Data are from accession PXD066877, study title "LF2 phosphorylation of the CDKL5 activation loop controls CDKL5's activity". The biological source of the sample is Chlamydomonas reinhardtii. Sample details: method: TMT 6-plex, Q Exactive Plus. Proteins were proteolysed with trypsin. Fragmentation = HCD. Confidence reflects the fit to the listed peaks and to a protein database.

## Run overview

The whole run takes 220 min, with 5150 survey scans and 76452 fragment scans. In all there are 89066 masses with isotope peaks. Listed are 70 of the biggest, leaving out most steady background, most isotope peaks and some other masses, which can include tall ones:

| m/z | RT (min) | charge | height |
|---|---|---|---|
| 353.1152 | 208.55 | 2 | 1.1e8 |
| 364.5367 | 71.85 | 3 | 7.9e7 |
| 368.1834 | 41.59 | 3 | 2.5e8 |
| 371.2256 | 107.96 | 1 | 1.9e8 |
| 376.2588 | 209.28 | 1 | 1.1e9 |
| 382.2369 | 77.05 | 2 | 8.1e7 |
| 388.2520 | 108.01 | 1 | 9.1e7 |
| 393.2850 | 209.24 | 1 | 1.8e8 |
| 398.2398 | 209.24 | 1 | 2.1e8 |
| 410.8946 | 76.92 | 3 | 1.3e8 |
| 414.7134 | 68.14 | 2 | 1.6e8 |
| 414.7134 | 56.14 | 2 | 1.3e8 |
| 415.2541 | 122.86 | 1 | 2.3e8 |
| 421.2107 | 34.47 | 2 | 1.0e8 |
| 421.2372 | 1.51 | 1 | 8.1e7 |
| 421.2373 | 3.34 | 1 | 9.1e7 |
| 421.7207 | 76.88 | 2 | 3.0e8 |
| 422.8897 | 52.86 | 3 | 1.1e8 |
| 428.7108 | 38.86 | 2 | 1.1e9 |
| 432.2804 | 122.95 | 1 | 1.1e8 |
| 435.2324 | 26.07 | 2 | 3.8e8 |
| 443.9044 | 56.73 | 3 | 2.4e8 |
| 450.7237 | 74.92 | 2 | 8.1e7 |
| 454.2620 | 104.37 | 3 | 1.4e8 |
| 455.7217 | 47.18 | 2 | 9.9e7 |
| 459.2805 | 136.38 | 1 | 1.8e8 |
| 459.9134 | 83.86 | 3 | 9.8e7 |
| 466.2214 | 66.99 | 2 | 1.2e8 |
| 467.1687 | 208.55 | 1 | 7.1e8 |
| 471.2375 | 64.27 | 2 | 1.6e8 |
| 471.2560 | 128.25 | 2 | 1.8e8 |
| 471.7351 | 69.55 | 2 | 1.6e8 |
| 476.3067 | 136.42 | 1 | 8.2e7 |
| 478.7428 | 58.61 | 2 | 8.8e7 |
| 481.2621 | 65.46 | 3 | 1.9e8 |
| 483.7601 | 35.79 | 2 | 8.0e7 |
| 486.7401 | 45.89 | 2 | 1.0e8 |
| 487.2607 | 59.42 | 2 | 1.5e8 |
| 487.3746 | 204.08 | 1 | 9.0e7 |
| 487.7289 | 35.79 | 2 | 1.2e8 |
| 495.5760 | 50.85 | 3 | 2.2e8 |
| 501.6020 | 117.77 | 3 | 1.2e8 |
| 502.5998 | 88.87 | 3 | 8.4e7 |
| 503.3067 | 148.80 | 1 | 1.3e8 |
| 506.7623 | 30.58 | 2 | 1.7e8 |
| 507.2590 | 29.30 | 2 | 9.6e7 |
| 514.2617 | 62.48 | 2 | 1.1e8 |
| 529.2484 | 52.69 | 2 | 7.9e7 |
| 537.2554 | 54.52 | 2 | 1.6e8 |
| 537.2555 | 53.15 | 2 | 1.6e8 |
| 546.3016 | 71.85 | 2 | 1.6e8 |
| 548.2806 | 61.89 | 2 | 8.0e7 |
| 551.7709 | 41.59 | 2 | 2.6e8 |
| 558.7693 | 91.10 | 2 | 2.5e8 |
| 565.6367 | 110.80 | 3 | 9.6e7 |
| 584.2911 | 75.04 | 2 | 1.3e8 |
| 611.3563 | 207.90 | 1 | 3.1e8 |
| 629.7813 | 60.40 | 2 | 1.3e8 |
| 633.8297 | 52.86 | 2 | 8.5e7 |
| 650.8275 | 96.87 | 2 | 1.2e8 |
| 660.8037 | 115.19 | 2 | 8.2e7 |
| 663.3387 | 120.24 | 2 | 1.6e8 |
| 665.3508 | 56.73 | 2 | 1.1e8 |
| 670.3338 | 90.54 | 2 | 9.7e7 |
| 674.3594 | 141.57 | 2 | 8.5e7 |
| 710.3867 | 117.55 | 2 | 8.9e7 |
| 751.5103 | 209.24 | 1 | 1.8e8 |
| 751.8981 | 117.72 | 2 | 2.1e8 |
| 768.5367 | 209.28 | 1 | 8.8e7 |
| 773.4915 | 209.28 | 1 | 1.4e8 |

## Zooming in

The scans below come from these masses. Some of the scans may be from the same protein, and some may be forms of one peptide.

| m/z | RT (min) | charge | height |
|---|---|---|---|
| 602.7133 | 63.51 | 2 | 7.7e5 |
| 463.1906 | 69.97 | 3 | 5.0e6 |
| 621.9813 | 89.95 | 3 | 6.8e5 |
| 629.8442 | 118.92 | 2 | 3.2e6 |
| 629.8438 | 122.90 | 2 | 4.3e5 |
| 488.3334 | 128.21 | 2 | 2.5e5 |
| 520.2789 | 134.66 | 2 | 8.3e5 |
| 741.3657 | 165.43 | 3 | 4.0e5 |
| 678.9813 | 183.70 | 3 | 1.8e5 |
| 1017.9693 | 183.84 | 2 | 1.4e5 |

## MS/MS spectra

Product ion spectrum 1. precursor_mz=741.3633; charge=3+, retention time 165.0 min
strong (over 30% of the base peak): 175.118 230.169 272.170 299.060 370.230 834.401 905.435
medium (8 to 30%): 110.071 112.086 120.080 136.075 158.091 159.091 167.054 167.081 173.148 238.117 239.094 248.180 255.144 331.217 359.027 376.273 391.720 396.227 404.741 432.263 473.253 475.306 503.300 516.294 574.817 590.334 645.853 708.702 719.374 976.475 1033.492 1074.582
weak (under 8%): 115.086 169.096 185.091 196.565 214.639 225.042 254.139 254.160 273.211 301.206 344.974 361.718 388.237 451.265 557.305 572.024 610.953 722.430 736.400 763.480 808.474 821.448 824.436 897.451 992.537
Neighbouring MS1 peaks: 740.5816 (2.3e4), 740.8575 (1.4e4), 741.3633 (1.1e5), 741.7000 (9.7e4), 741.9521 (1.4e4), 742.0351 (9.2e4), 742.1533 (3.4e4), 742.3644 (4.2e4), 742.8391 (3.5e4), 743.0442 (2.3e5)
Suggested sequence: (tmt)-TTASEDAAGPWS(ph)PTLRPR
Posterior probability: 0.99
From: Uncharacterized protein (CHLRE_06g305251v5, A0A2K3DR91)
Labelled peaks:
| m/z | ion |
|---|---|
| 112.086 | immonium R-NH3 |
| 158.091 | y1-NH3 |
| 159.091 | immonium W |
| 175.118 | y1 |
| 214.639 | y3^2 |
| 230.169 | whole tag |
| 254.160 | y2-H2O |
| 255.144 | y2-NH3 |
| 272.170 | y2 |
| 331.217 | b1 |
| 361.718 | y6-NH3^2 |
| 370.230 | y6^2 |
| 404.741 | y7-H3PO4^2 |
| 432.263 | b2 |
| 475.306 | a3 |
| 503.300 | b3 |
| 574.817 | y10-H3PO4^2 |
| 590.334 | b4 |
| 645.853 | y12-H3PO4^2 |
| 708.702 | precursor-H3PO4^3 |
| 719.374 | b5 |
| 722.430 | y6-NH3 |
| 808.474 | y7-H3PO4 |
| 834.401 | b6 |
| 897.451 | y17-H3PO4^2 |
| 905.435 | b7 |
| 976.475 | b8 |
| 1033.492 | b9 |

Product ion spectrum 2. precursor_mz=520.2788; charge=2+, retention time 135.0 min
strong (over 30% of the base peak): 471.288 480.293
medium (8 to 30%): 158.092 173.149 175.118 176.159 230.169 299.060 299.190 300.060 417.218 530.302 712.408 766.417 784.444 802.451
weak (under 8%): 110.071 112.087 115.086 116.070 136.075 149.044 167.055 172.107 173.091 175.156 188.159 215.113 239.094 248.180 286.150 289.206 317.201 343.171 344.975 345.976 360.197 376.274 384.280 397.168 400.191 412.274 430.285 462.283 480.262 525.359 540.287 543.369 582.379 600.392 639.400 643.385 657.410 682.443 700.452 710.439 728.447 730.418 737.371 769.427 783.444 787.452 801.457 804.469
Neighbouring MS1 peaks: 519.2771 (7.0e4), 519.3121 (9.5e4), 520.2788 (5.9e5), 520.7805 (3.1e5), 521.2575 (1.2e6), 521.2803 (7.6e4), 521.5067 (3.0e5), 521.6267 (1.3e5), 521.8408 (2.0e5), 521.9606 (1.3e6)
Suggested sequence: (tmt)-S(ph)LLGGAGR
Posterior probability: 0.99
From: Uncharacterized protein (CHLRE_06g305251v5, A0A2K3DR91)
Labelled peaks:
| m/z | ion |
|---|---|
| 112.087 | immonium R-NH3 |
| 158.092 | y1-NH3 |
| 175.118 | y1 |
| 215.113 | y2-NH3 |
| 230.169 | whole tag |
| 286.150 | y3-NH3 |
| 343.171 | y4-NH3 |
| 360.197 | y4 |
| 397.168 | b1 |
| 400.191 | y5-NH3 |
| 412.274 | b2-H3PO4 |
| 417.218 | y5 |
| 471.288 | precursor-H3PO4^2 |
| 525.359 | b3-H3PO4 |
| 530.302 | y6 |
| 582.379 | b4-H3PO4 |
| 639.400 | b5-H3PO4 |
| 643.385 | y7 |
| 710.439 | b6-H3PO4 |
| 737.371 | b5 |

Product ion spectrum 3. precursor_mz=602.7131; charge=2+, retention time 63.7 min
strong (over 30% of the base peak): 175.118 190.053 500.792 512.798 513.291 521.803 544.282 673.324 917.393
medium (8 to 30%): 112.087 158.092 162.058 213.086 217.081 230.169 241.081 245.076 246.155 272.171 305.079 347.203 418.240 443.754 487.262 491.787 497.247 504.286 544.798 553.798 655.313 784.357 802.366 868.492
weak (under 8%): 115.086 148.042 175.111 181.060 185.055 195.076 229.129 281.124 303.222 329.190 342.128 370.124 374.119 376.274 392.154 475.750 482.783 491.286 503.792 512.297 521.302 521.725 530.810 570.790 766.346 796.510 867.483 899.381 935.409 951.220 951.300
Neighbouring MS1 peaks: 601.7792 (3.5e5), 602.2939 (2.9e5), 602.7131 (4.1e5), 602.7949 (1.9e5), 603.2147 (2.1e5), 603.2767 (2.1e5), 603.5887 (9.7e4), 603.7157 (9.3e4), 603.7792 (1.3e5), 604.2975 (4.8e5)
Suggested sequence: (ac)-M(ox)DEEGS(ph)ATAR
Posterior probability: 0.99
From: Cilia- and flagella-associated protein 73 (FAP73, M1V4Y8)
Labelled peaks:
| m/z | ion |
|---|---|
| 112.087 | immonium R-NH3 |
| 158.092 | y1-NH3 |
| 162.058 | a1 |
| 175.118 | y1 |
| 190.053 | b1 |
| 217.081 | internal-DE-CO |
| 229.129 | y2-NH3 |
| 241.081 | b2-CH4SO |
| 245.076 | internal-DE |
| 246.155 | y2 |
| 305.079 | b2 |
| 329.190 | y3-H2O |
| 347.203 | y3 |
| 370.124 | b3-CH4SO |
| 374.119 | internal-DEE |
| 418.240 | y4 |
| 487.262 | y5-H3PO4 |
| 544.282 | y6-H3PO4 |
| 673.324 | y7-H3PO4 |
| 802.366 | y8-H3PO4 |
| 917.393 | y9-H3PO4 |

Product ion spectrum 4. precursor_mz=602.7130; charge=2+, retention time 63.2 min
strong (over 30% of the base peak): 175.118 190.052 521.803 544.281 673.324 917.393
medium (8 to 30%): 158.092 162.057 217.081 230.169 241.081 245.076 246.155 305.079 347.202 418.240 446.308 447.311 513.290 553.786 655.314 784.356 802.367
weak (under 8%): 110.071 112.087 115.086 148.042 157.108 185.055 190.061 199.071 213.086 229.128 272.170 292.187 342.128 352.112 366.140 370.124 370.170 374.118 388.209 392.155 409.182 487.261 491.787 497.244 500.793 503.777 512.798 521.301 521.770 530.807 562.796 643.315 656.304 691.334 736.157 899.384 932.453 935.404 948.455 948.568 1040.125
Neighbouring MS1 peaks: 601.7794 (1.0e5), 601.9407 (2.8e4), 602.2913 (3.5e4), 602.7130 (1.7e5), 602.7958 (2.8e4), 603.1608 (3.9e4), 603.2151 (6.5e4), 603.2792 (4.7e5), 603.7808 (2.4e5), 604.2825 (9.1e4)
Same precursor as scan 3. The peaks in common include scan 3's b1, b2, y1, y2, y3 and y4.
Suggested sequence: (ac)-M(ox)DEEGS(ph)ATAR
Posterior probability: 0.99
From: Cilia- and flagella-associated protein 73 (FAP73, M1V4Y8)
Labelled peaks:
| m/z | ion |
|---|---|
| 112.087 | immonium R-NH3 |
| 157.108 | y1-H2O |
| 158.092 | y1-NH3 |
| 162.057 | a1 |
| 175.118 | y1 |
| 190.052 | b1 |
| 217.081 | internal-DE-CO |
| 229.128 | y2-NH3 |
| 241.081 | b2-CH4SO |
| 245.076 | internal-DE |
| 246.155 | y2 |
| 305.079 | b2 |
| 347.202 | y3 |
| 370.124 | b3-CH4SO |
| 374.118 | internal-DEE |
| 418.240 | y4 |
| 487.261 | y5-H3PO4 |
| 544.281 | y6-H3PO4 |
| 673.324 | y7-H3PO4 |
| 802.367 | y8-H3PO4 |
| 917.393 | y9-H3PO4 |

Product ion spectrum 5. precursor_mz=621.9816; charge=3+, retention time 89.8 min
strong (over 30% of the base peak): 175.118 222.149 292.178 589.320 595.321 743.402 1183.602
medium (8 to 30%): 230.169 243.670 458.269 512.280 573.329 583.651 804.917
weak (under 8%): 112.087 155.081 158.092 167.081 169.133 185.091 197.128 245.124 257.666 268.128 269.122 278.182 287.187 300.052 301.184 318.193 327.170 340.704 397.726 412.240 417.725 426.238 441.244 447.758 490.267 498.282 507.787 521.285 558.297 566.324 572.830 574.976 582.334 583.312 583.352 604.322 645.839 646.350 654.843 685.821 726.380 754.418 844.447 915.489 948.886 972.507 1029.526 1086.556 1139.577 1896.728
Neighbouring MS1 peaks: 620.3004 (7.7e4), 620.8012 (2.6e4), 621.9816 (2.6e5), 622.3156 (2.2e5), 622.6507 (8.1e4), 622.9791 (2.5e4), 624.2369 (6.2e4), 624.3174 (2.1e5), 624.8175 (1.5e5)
Suggested sequence: (tmt)-GRAS(ph)PGGGATPSTPVSR
Posterior probability: 0.99
From: Uncharacterized protein (CHLRE_06g305251v5, A0A2K3DR91)
Labelled peaks:
| m/z | ion |
|---|---|
| 112.087 | immonium R-NH3 |
| 155.081 | internal-PG |
| 158.092 | y1-NH3 |
| 167.081 | internal-PS-H2O |
| 169.133 | internal-PV-CO |
| 175.118 | y1 |
| 185.091 | internal-PS |
| 197.128 | internal-PV |
| 222.149 | b2^2 |
| 230.169 | whole tag |
| 245.124 | y2-NH3 |
| 257.666 | b3^2 |
| 269.122 | internal-PGGG |
| 287.187 | b1 |
| 292.178 | b4-H3PO4^2 |
| 340.704 | b5-H3PO4^2 |
| 397.726 | b7-H3PO4^2 |
| 426.238 | b8-H3PO4^2 |
| 441.244 | y4-NH3 |
| 458.269 | y4 |
| 512.280 | b10-H3PO4^2 |
| 583.352 | b4-H3PO4 |
| 589.320 | precursor-H3PO4^3 |
| 604.322 | b12-H3PO4^2 |
| 646.350 | y6 |
| 654.843 | b13-H3PO4^2 |
| 726.380 | y7-NH3 |
| 743.402 | y7 |
| 844.447 | y8 |
| 915.489 | y9 |
| 972.507 | y10 |
| 1029.526 | y11 |
| 1086.556 | y12 |
| 1183.602 | y13 |

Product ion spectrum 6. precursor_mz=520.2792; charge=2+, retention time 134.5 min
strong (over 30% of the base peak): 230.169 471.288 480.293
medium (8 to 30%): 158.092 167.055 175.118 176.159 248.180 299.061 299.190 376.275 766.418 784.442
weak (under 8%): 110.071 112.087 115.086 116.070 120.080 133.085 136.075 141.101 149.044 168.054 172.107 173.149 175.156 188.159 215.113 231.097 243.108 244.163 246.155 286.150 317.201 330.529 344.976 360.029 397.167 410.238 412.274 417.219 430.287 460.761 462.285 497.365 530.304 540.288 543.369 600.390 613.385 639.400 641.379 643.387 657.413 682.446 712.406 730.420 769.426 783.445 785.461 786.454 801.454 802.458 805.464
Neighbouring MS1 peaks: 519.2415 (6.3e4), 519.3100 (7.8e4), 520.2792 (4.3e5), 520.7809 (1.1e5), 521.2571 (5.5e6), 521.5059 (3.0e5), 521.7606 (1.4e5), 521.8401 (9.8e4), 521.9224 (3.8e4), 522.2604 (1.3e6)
Same precursor as scan 2. Shared peaks include that scan's b1, y1, y5, y6 and y7.
Suggested sequence: (tmt)-S(ph)LLGGAGR
Posterior probability: 0.90
From: Uncharacterized protein (CHLRE_06g305251v5, A0A2K3DR91)
Labelled peaks:
| m/z | ion |
|---|---|
| 112.087 | immonium R-NH3 |
| 158.092 | y1-NH3 |
| 175.118 | y1 |
| 215.113 | y2-NH3 |
| 230.169 | whole tag |
| 243.108 | internal-GGAG |
| 286.150 | y3-NH3 |
| 397.167 | b1 |
| 412.274 | b2-H3PO4 |
| 417.219 | y5 |
| 471.288 | precursor-H3PO4^2 |
| 530.304 | y6 |
| 639.400 | b5-H3PO4 |
| 643.387 | y7 |

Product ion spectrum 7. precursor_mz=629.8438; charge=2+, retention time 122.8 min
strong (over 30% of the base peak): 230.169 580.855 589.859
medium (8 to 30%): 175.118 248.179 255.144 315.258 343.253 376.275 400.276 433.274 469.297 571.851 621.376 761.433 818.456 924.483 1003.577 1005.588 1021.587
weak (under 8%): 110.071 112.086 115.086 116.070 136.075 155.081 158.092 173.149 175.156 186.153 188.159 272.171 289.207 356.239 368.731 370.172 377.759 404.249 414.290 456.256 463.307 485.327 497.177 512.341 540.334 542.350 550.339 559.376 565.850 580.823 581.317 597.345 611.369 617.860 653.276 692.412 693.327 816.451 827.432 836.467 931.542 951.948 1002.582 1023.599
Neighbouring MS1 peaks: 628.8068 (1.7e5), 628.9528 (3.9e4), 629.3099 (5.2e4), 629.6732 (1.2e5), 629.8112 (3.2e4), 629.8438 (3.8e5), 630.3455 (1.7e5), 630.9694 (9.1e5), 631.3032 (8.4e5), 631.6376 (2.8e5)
Suggested sequence: (tmt)-LGS(ph)AASSK(tmt)
Posterior probability: 0.99
From: Uncharacterized protein (CHLRE_06g305251v5, A0A2K3DR91)
Labelled peaks:
| m/z | ion |
|---|---|
| 230.169 | whole tag |
| 315.258 | a1 |
| 343.253 | b1 |
| 376.275 | y1 |
| 400.276 | b2 |
| 463.307 | y2 |
| 469.297 | b3-H3PO4 |
| 540.334 | b4-H3PO4 |
| 550.339 | y3 |
| 580.855 | precursor-H3PO4^2 |
| 611.369 | b5-H3PO4 |
| 621.376 | y4 |
| 692.412 | y5 |
| 761.433 | y6-H3PO4 |
| 818.456 | y7-H3PO4 |

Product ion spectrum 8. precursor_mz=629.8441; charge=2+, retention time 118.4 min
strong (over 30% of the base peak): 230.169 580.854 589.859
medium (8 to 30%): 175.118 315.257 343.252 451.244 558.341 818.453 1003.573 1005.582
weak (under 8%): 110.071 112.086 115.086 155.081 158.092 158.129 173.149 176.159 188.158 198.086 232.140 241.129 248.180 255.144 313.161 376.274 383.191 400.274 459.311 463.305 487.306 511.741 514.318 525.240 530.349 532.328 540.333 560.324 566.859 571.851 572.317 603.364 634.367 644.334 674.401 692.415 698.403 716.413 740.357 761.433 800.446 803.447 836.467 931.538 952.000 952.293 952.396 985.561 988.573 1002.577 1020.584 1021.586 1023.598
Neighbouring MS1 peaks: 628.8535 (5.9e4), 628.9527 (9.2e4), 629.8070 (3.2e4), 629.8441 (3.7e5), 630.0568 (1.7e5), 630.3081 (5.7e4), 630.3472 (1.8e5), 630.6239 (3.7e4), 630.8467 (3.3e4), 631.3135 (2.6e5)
The same precursor as scan 7, but 4 min earlier. A modification may sit on another residue here, which would move the fragments between the two sites. Recurring here: scan 7's b1, b2, y1 and y2.
Suggested sequence: (tmt)-LGSAAS(ph)SK(tmt)
Posterior probability: 0.95
From: Uncharacterized protein (CHLRE_06g305251v5, A0A2K3DR91)
Labelled peaks:
| m/z | ion |
|---|---|
| 230.169 | whole tag |
| 315.257 | a1 |
| 343.252 | b1 |
| 376.274 | y1 |
| 400.274 | b2 |
| 459.311 | a3 |
| 463.305 | y2 |
| 487.306 | b3 |
| 530.349 | a4 |
| 532.328 | y3-H3PO4 |
| 540.333 | b4-H2O |
| 558.341 | b4 |
| 580.854 | precursor-H3PO4^2 |
| 603.364 | y4-H3PO4 |
| 674.401 | y5-H3PO4 |
| 698.403 | b6-H3PO4 |
| 761.433 | y6-H3PO4 |
| 818.453 | y7-H3PO4 |

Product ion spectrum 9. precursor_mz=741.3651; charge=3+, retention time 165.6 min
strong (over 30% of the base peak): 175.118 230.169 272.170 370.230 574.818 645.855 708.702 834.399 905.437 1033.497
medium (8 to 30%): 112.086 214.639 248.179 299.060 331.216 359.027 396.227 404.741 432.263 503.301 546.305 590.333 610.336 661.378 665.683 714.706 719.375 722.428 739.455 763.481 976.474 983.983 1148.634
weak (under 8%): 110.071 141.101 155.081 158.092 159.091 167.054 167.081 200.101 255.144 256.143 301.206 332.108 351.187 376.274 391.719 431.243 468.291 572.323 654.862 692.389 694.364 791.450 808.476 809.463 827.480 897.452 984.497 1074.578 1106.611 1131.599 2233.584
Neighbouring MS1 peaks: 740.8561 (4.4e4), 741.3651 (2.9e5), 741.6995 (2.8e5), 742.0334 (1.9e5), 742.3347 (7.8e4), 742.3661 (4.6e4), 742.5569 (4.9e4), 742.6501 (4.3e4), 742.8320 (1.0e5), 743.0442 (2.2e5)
Same precursor as scan 1. The peaks in common include scan 1's b6, b7, b8, b9, y1, y2, y3^2 and y6^2.
Suggested sequence: (tmt)-TTASEDAAGPWS(ph)PTLRPR
Posterior probability: 0.99
From: Uncharacterized protein (CHLRE_06g305251v5, A0A2K3DR91)
Labelled peaks:
| m/z | ion |
|---|---|
| 112.086 | immonium R-NH3 |
| 155.081 | internal-GP |
| 158.092 | y1-NH3 |
| 159.091 | immonium W |
| 175.118 | y1 |
| 200.101 | internal-AAG |
| 214.639 | y3^2 |
| 230.169 | whole tag |
| 255.144 | y2-NH3 |
| 272.170 | y2 |
| 331.216 | b1 |
| 332.108 | internal-SED |
| 370.230 | y6^2 |
| 404.741 | y7-H3PO4^2 |
| 432.263 | b2 |
| 468.291 | internal-PTLR |
| 503.301 | b3 |
| 546.305 | y9-H3PO4^2 |
| 572.323 | b4-H2O |
| 574.818 | y10-H3PO4^2 |
| 590.333 | b4 |
| 610.336 | y11-H3PO4^2 |
| 645.855 | y12-H3PO4^2 |
| 708.702 | precursor-H3PO4^3 |
| 719.375 | b5 |
| 722.428 | y6-NH3 |
| 739.455 | y6 |
| 808.476 | y7-H3PO4 |
| 834.399 | b6 |
| 897.452 | y17-H3PO4^2 |
| 905.437 | b7 |
| 976.474 | b8 |
| 1033.497 | b9 |
| 1148.634 | y10-H3PO4 |

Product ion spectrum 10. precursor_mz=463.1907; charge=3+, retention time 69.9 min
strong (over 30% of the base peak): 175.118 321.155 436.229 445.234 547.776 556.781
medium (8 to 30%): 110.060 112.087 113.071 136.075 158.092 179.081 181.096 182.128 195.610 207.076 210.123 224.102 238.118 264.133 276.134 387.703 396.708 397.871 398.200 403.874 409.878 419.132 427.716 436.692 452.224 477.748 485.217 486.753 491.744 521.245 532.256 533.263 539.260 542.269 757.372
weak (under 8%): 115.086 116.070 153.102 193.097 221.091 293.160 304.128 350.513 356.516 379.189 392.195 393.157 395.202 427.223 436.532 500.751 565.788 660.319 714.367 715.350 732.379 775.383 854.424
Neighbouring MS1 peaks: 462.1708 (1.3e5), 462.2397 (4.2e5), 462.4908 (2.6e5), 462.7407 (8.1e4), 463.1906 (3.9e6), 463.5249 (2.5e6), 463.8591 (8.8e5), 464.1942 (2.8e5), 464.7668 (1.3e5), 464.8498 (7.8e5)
Suggested sequence: no peptide assigned

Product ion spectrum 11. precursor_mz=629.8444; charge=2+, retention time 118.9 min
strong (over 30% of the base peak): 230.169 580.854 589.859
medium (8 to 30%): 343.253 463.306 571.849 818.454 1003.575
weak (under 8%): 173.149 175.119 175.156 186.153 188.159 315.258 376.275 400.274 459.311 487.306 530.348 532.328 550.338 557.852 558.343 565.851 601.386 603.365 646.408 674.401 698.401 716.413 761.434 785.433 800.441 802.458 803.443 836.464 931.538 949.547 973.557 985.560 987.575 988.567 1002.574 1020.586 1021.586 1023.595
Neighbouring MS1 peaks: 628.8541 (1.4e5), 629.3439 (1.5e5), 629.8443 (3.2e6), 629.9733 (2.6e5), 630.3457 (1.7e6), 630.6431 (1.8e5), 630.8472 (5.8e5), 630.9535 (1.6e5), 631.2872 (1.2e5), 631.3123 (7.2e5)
Same precursor as scan 8. Shared peaks include scan 8's b1, b2, b3, b4, y1 and y2.
Suggested sequence: (tmt)-LGSAAS(ph)SK(tmt)
Posterior probability: 0.90
Close rivals: (tmt)-LGSAASS(ph)K(tmt), probability 0.10
From: Uncharacterized protein (CHLRE_06g305251v5, A0A2K3DR91)
Labelled peaks, taking the likeliest candidate:
| m/z | ion |
|---|---|
| 230.169 | whole tag |
| 315.258 | a1 |
| 343.253 | b1 |
| 376.275 | y1 |
| 400.274 | b2 |
| 459.311 | a3 |
| 463.306 | y2 |
| 487.306 | b3 |
| 530.348 | a4 |
| 532.328 | y3-H3PO4 |
| 558.343 | b4 |
| 580.854 | precursor-H3PO4^2 |
| 603.365 | y4-H3PO4 |
| 674.401 | y5-H3PO4 |
| 698.401 | b6-H3PO4 |
| 761.434 | y6-H3PO4 |
| 785.433 | b7-H3PO4 |
| 818.454 | y7-H3PO4 |

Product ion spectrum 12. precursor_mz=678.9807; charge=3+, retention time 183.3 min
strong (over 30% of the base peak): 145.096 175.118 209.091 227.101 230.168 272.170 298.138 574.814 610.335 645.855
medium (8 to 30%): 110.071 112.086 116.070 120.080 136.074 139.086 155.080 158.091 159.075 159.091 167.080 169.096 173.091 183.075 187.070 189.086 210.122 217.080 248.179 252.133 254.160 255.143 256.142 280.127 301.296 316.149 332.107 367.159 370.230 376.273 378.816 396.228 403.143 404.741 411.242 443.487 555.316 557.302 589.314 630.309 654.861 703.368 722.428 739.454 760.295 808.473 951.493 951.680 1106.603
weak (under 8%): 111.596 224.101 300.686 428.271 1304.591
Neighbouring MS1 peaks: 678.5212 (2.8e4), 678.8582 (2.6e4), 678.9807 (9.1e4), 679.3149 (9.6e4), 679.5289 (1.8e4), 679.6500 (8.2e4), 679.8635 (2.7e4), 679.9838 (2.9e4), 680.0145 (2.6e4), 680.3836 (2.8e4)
Relative to scan 1, the neutral mass is about 187.15 Da lighter. Shared peaks include scan 1's y1, y2 and y6^2. Moved by the same mass: scan 1's b3 to 316.149.
Suggested sequence: (ac)-TTASEDAAGPWS(ph)PTLRPR
Posterior probability: 0.99
From: Uncharacterized protein (CHLRE_06g305251v5, A0A2K3DR91)
Labelled peaks:
| m/z | ion |
|---|---|
| 112.086 | immonium R-NH3 |
| 116.070 | a1 |
| 145.096 | internal-TA-CO |
| 155.080 | internal-GP |
| 158.091 | y1-NH3 |
| 159.075 | internal-AS |
| 159.091 | immonium W |
| 173.091 | internal-TA |
| 175.118 | y1 |
| 187.070 | internal-DA |
| 189.086 | internal-SE-CO |
| 217.080 | internal-SE |
| 227.101 | b2-H2O |
| 254.160 | y2-H2O |
| 255.143 | y2-NH3 |
| 272.170 | y2 |
| 298.138 | b3-H2O |
| 316.149 | b3 |
| 332.107 | internal-SED |
| 370.230 | y6^2 |
| 403.143 | internal-ASED |
| 404.741 | y7-H3PO4^2 |
| 411.242 | y3-NH3 |
| 428.271 | y3 |
| 574.814 | y10-H3PO4^2 |
| 610.335 | y11-H3PO4^2 |
| 645.855 | y12-H3PO4^2 |
| 703.368 | y13-H3PO4^2 |
| 722.428 | y6-NH3 |
| 739.454 | y6 |
| 808.473 | y7-H3PO4 |

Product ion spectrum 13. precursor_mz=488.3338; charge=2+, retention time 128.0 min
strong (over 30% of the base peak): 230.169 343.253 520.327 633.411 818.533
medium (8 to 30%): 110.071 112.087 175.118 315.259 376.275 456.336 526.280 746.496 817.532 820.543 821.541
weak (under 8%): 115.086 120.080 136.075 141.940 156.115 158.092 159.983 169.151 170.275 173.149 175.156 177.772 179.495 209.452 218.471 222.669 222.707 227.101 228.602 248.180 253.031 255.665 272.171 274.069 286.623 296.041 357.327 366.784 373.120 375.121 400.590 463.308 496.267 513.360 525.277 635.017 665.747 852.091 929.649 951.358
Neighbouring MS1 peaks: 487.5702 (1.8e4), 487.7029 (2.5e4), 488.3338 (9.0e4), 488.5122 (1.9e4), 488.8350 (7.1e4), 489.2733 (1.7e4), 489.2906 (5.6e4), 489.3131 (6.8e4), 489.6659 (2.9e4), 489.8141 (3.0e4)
Suggested sequence: none found

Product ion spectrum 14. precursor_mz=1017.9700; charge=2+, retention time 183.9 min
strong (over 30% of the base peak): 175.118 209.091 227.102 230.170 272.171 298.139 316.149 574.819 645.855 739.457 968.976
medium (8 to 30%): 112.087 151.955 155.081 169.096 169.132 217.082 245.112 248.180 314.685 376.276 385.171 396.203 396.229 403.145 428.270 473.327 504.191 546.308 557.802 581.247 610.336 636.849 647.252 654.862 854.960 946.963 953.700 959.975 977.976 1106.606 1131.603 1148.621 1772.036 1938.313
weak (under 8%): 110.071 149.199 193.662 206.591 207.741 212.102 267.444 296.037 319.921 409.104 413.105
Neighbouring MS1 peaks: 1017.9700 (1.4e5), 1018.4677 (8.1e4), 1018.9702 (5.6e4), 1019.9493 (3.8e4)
The same neutral mass as scan 12, at another charge. Recurring here: scan 12's b3, y1, y2, y3 and y6.
Suggested sequence: (ac)-TTASEDAAGPWS(ph)PTLRPR
Posterior probability: 0.98
From: Uncharacterized protein (CHLRE_06g305251v5, A0A2K3DR91)
Labelled peaks:
| m/z | ion |
|---|---|
| 112.087 | immonium R-NH3 |
| 155.081 | internal-GP |
| 175.118 | y1 |
| 217.082 | internal-SE |
| 227.102 | b2-H2O |
| 245.112 | b2 |
| 272.171 | y2 |
| 298.139 | b3-H2O |
| 316.149 | b3 |
| 385.171 | b4-H2O |
| 403.145 | internal-ASED |
| 428.270 | y3 |
| 546.308 | y9-H3PO4^2 |
| 574.819 | y10-H3PO4^2 |
| 610.336 | y11-H3PO4^2 |
| 645.855 | y12-H3PO4^2 |
| 647.252 | b6 |
| 739.457 | y6 |
| 968.976 | precursor-H3PO4^2 |
| 1148.621 | y10-H3PO4 |

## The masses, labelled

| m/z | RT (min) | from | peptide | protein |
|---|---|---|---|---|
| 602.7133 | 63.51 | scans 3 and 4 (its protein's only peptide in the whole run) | (ac)-M(ox)DEEGS(ph)ATAR | FAP73 (rests on one peptide) |
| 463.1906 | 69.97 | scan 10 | no label | - |
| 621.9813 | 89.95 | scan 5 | (tmt)-GRAS(ph)PGGGATPSTPVSR | Uncharacterized protein (A0A2K3DR91) |
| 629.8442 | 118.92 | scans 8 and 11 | (tmt)-LGSAAS(ph)SK(tmt) | Uncharacterized protein (A0A2K3DR91) |
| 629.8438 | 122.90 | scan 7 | (tmt)-LGS(ph)AASSK(tmt) | Uncharacterized protein (A0A2K3DR91) |
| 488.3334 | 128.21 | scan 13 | no label | - |
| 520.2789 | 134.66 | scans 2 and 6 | (tmt)-S(ph)LLGGAGR | Uncharacterized protein (A0A2K3DR91) |
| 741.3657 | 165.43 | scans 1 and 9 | (tmt)-TTASEDAAGPWS(ph)PTLRPR | Uncharacterized protein (A0A2K3DR91) |
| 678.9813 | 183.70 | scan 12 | (ac)-TTASEDAAGPWS(ph)PTLRPR | Uncharacterized protein (A0A2K3DR91) |
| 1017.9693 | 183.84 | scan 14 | (ac)-TTASEDAAGPWS(ph)PTLRPR | Uncharacterized protein (A0A2K3DR91) |

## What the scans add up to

- Scans 1, 2, 5, 6, 7, 8, 9, 11, 12 and 14: 4 peptides of Uncharacterized protein (CHLRE_06g305251v5, A0A2K3DR91). These scans cover residues 2-19, 172-188 and 1348-1363 of its 1808 residues.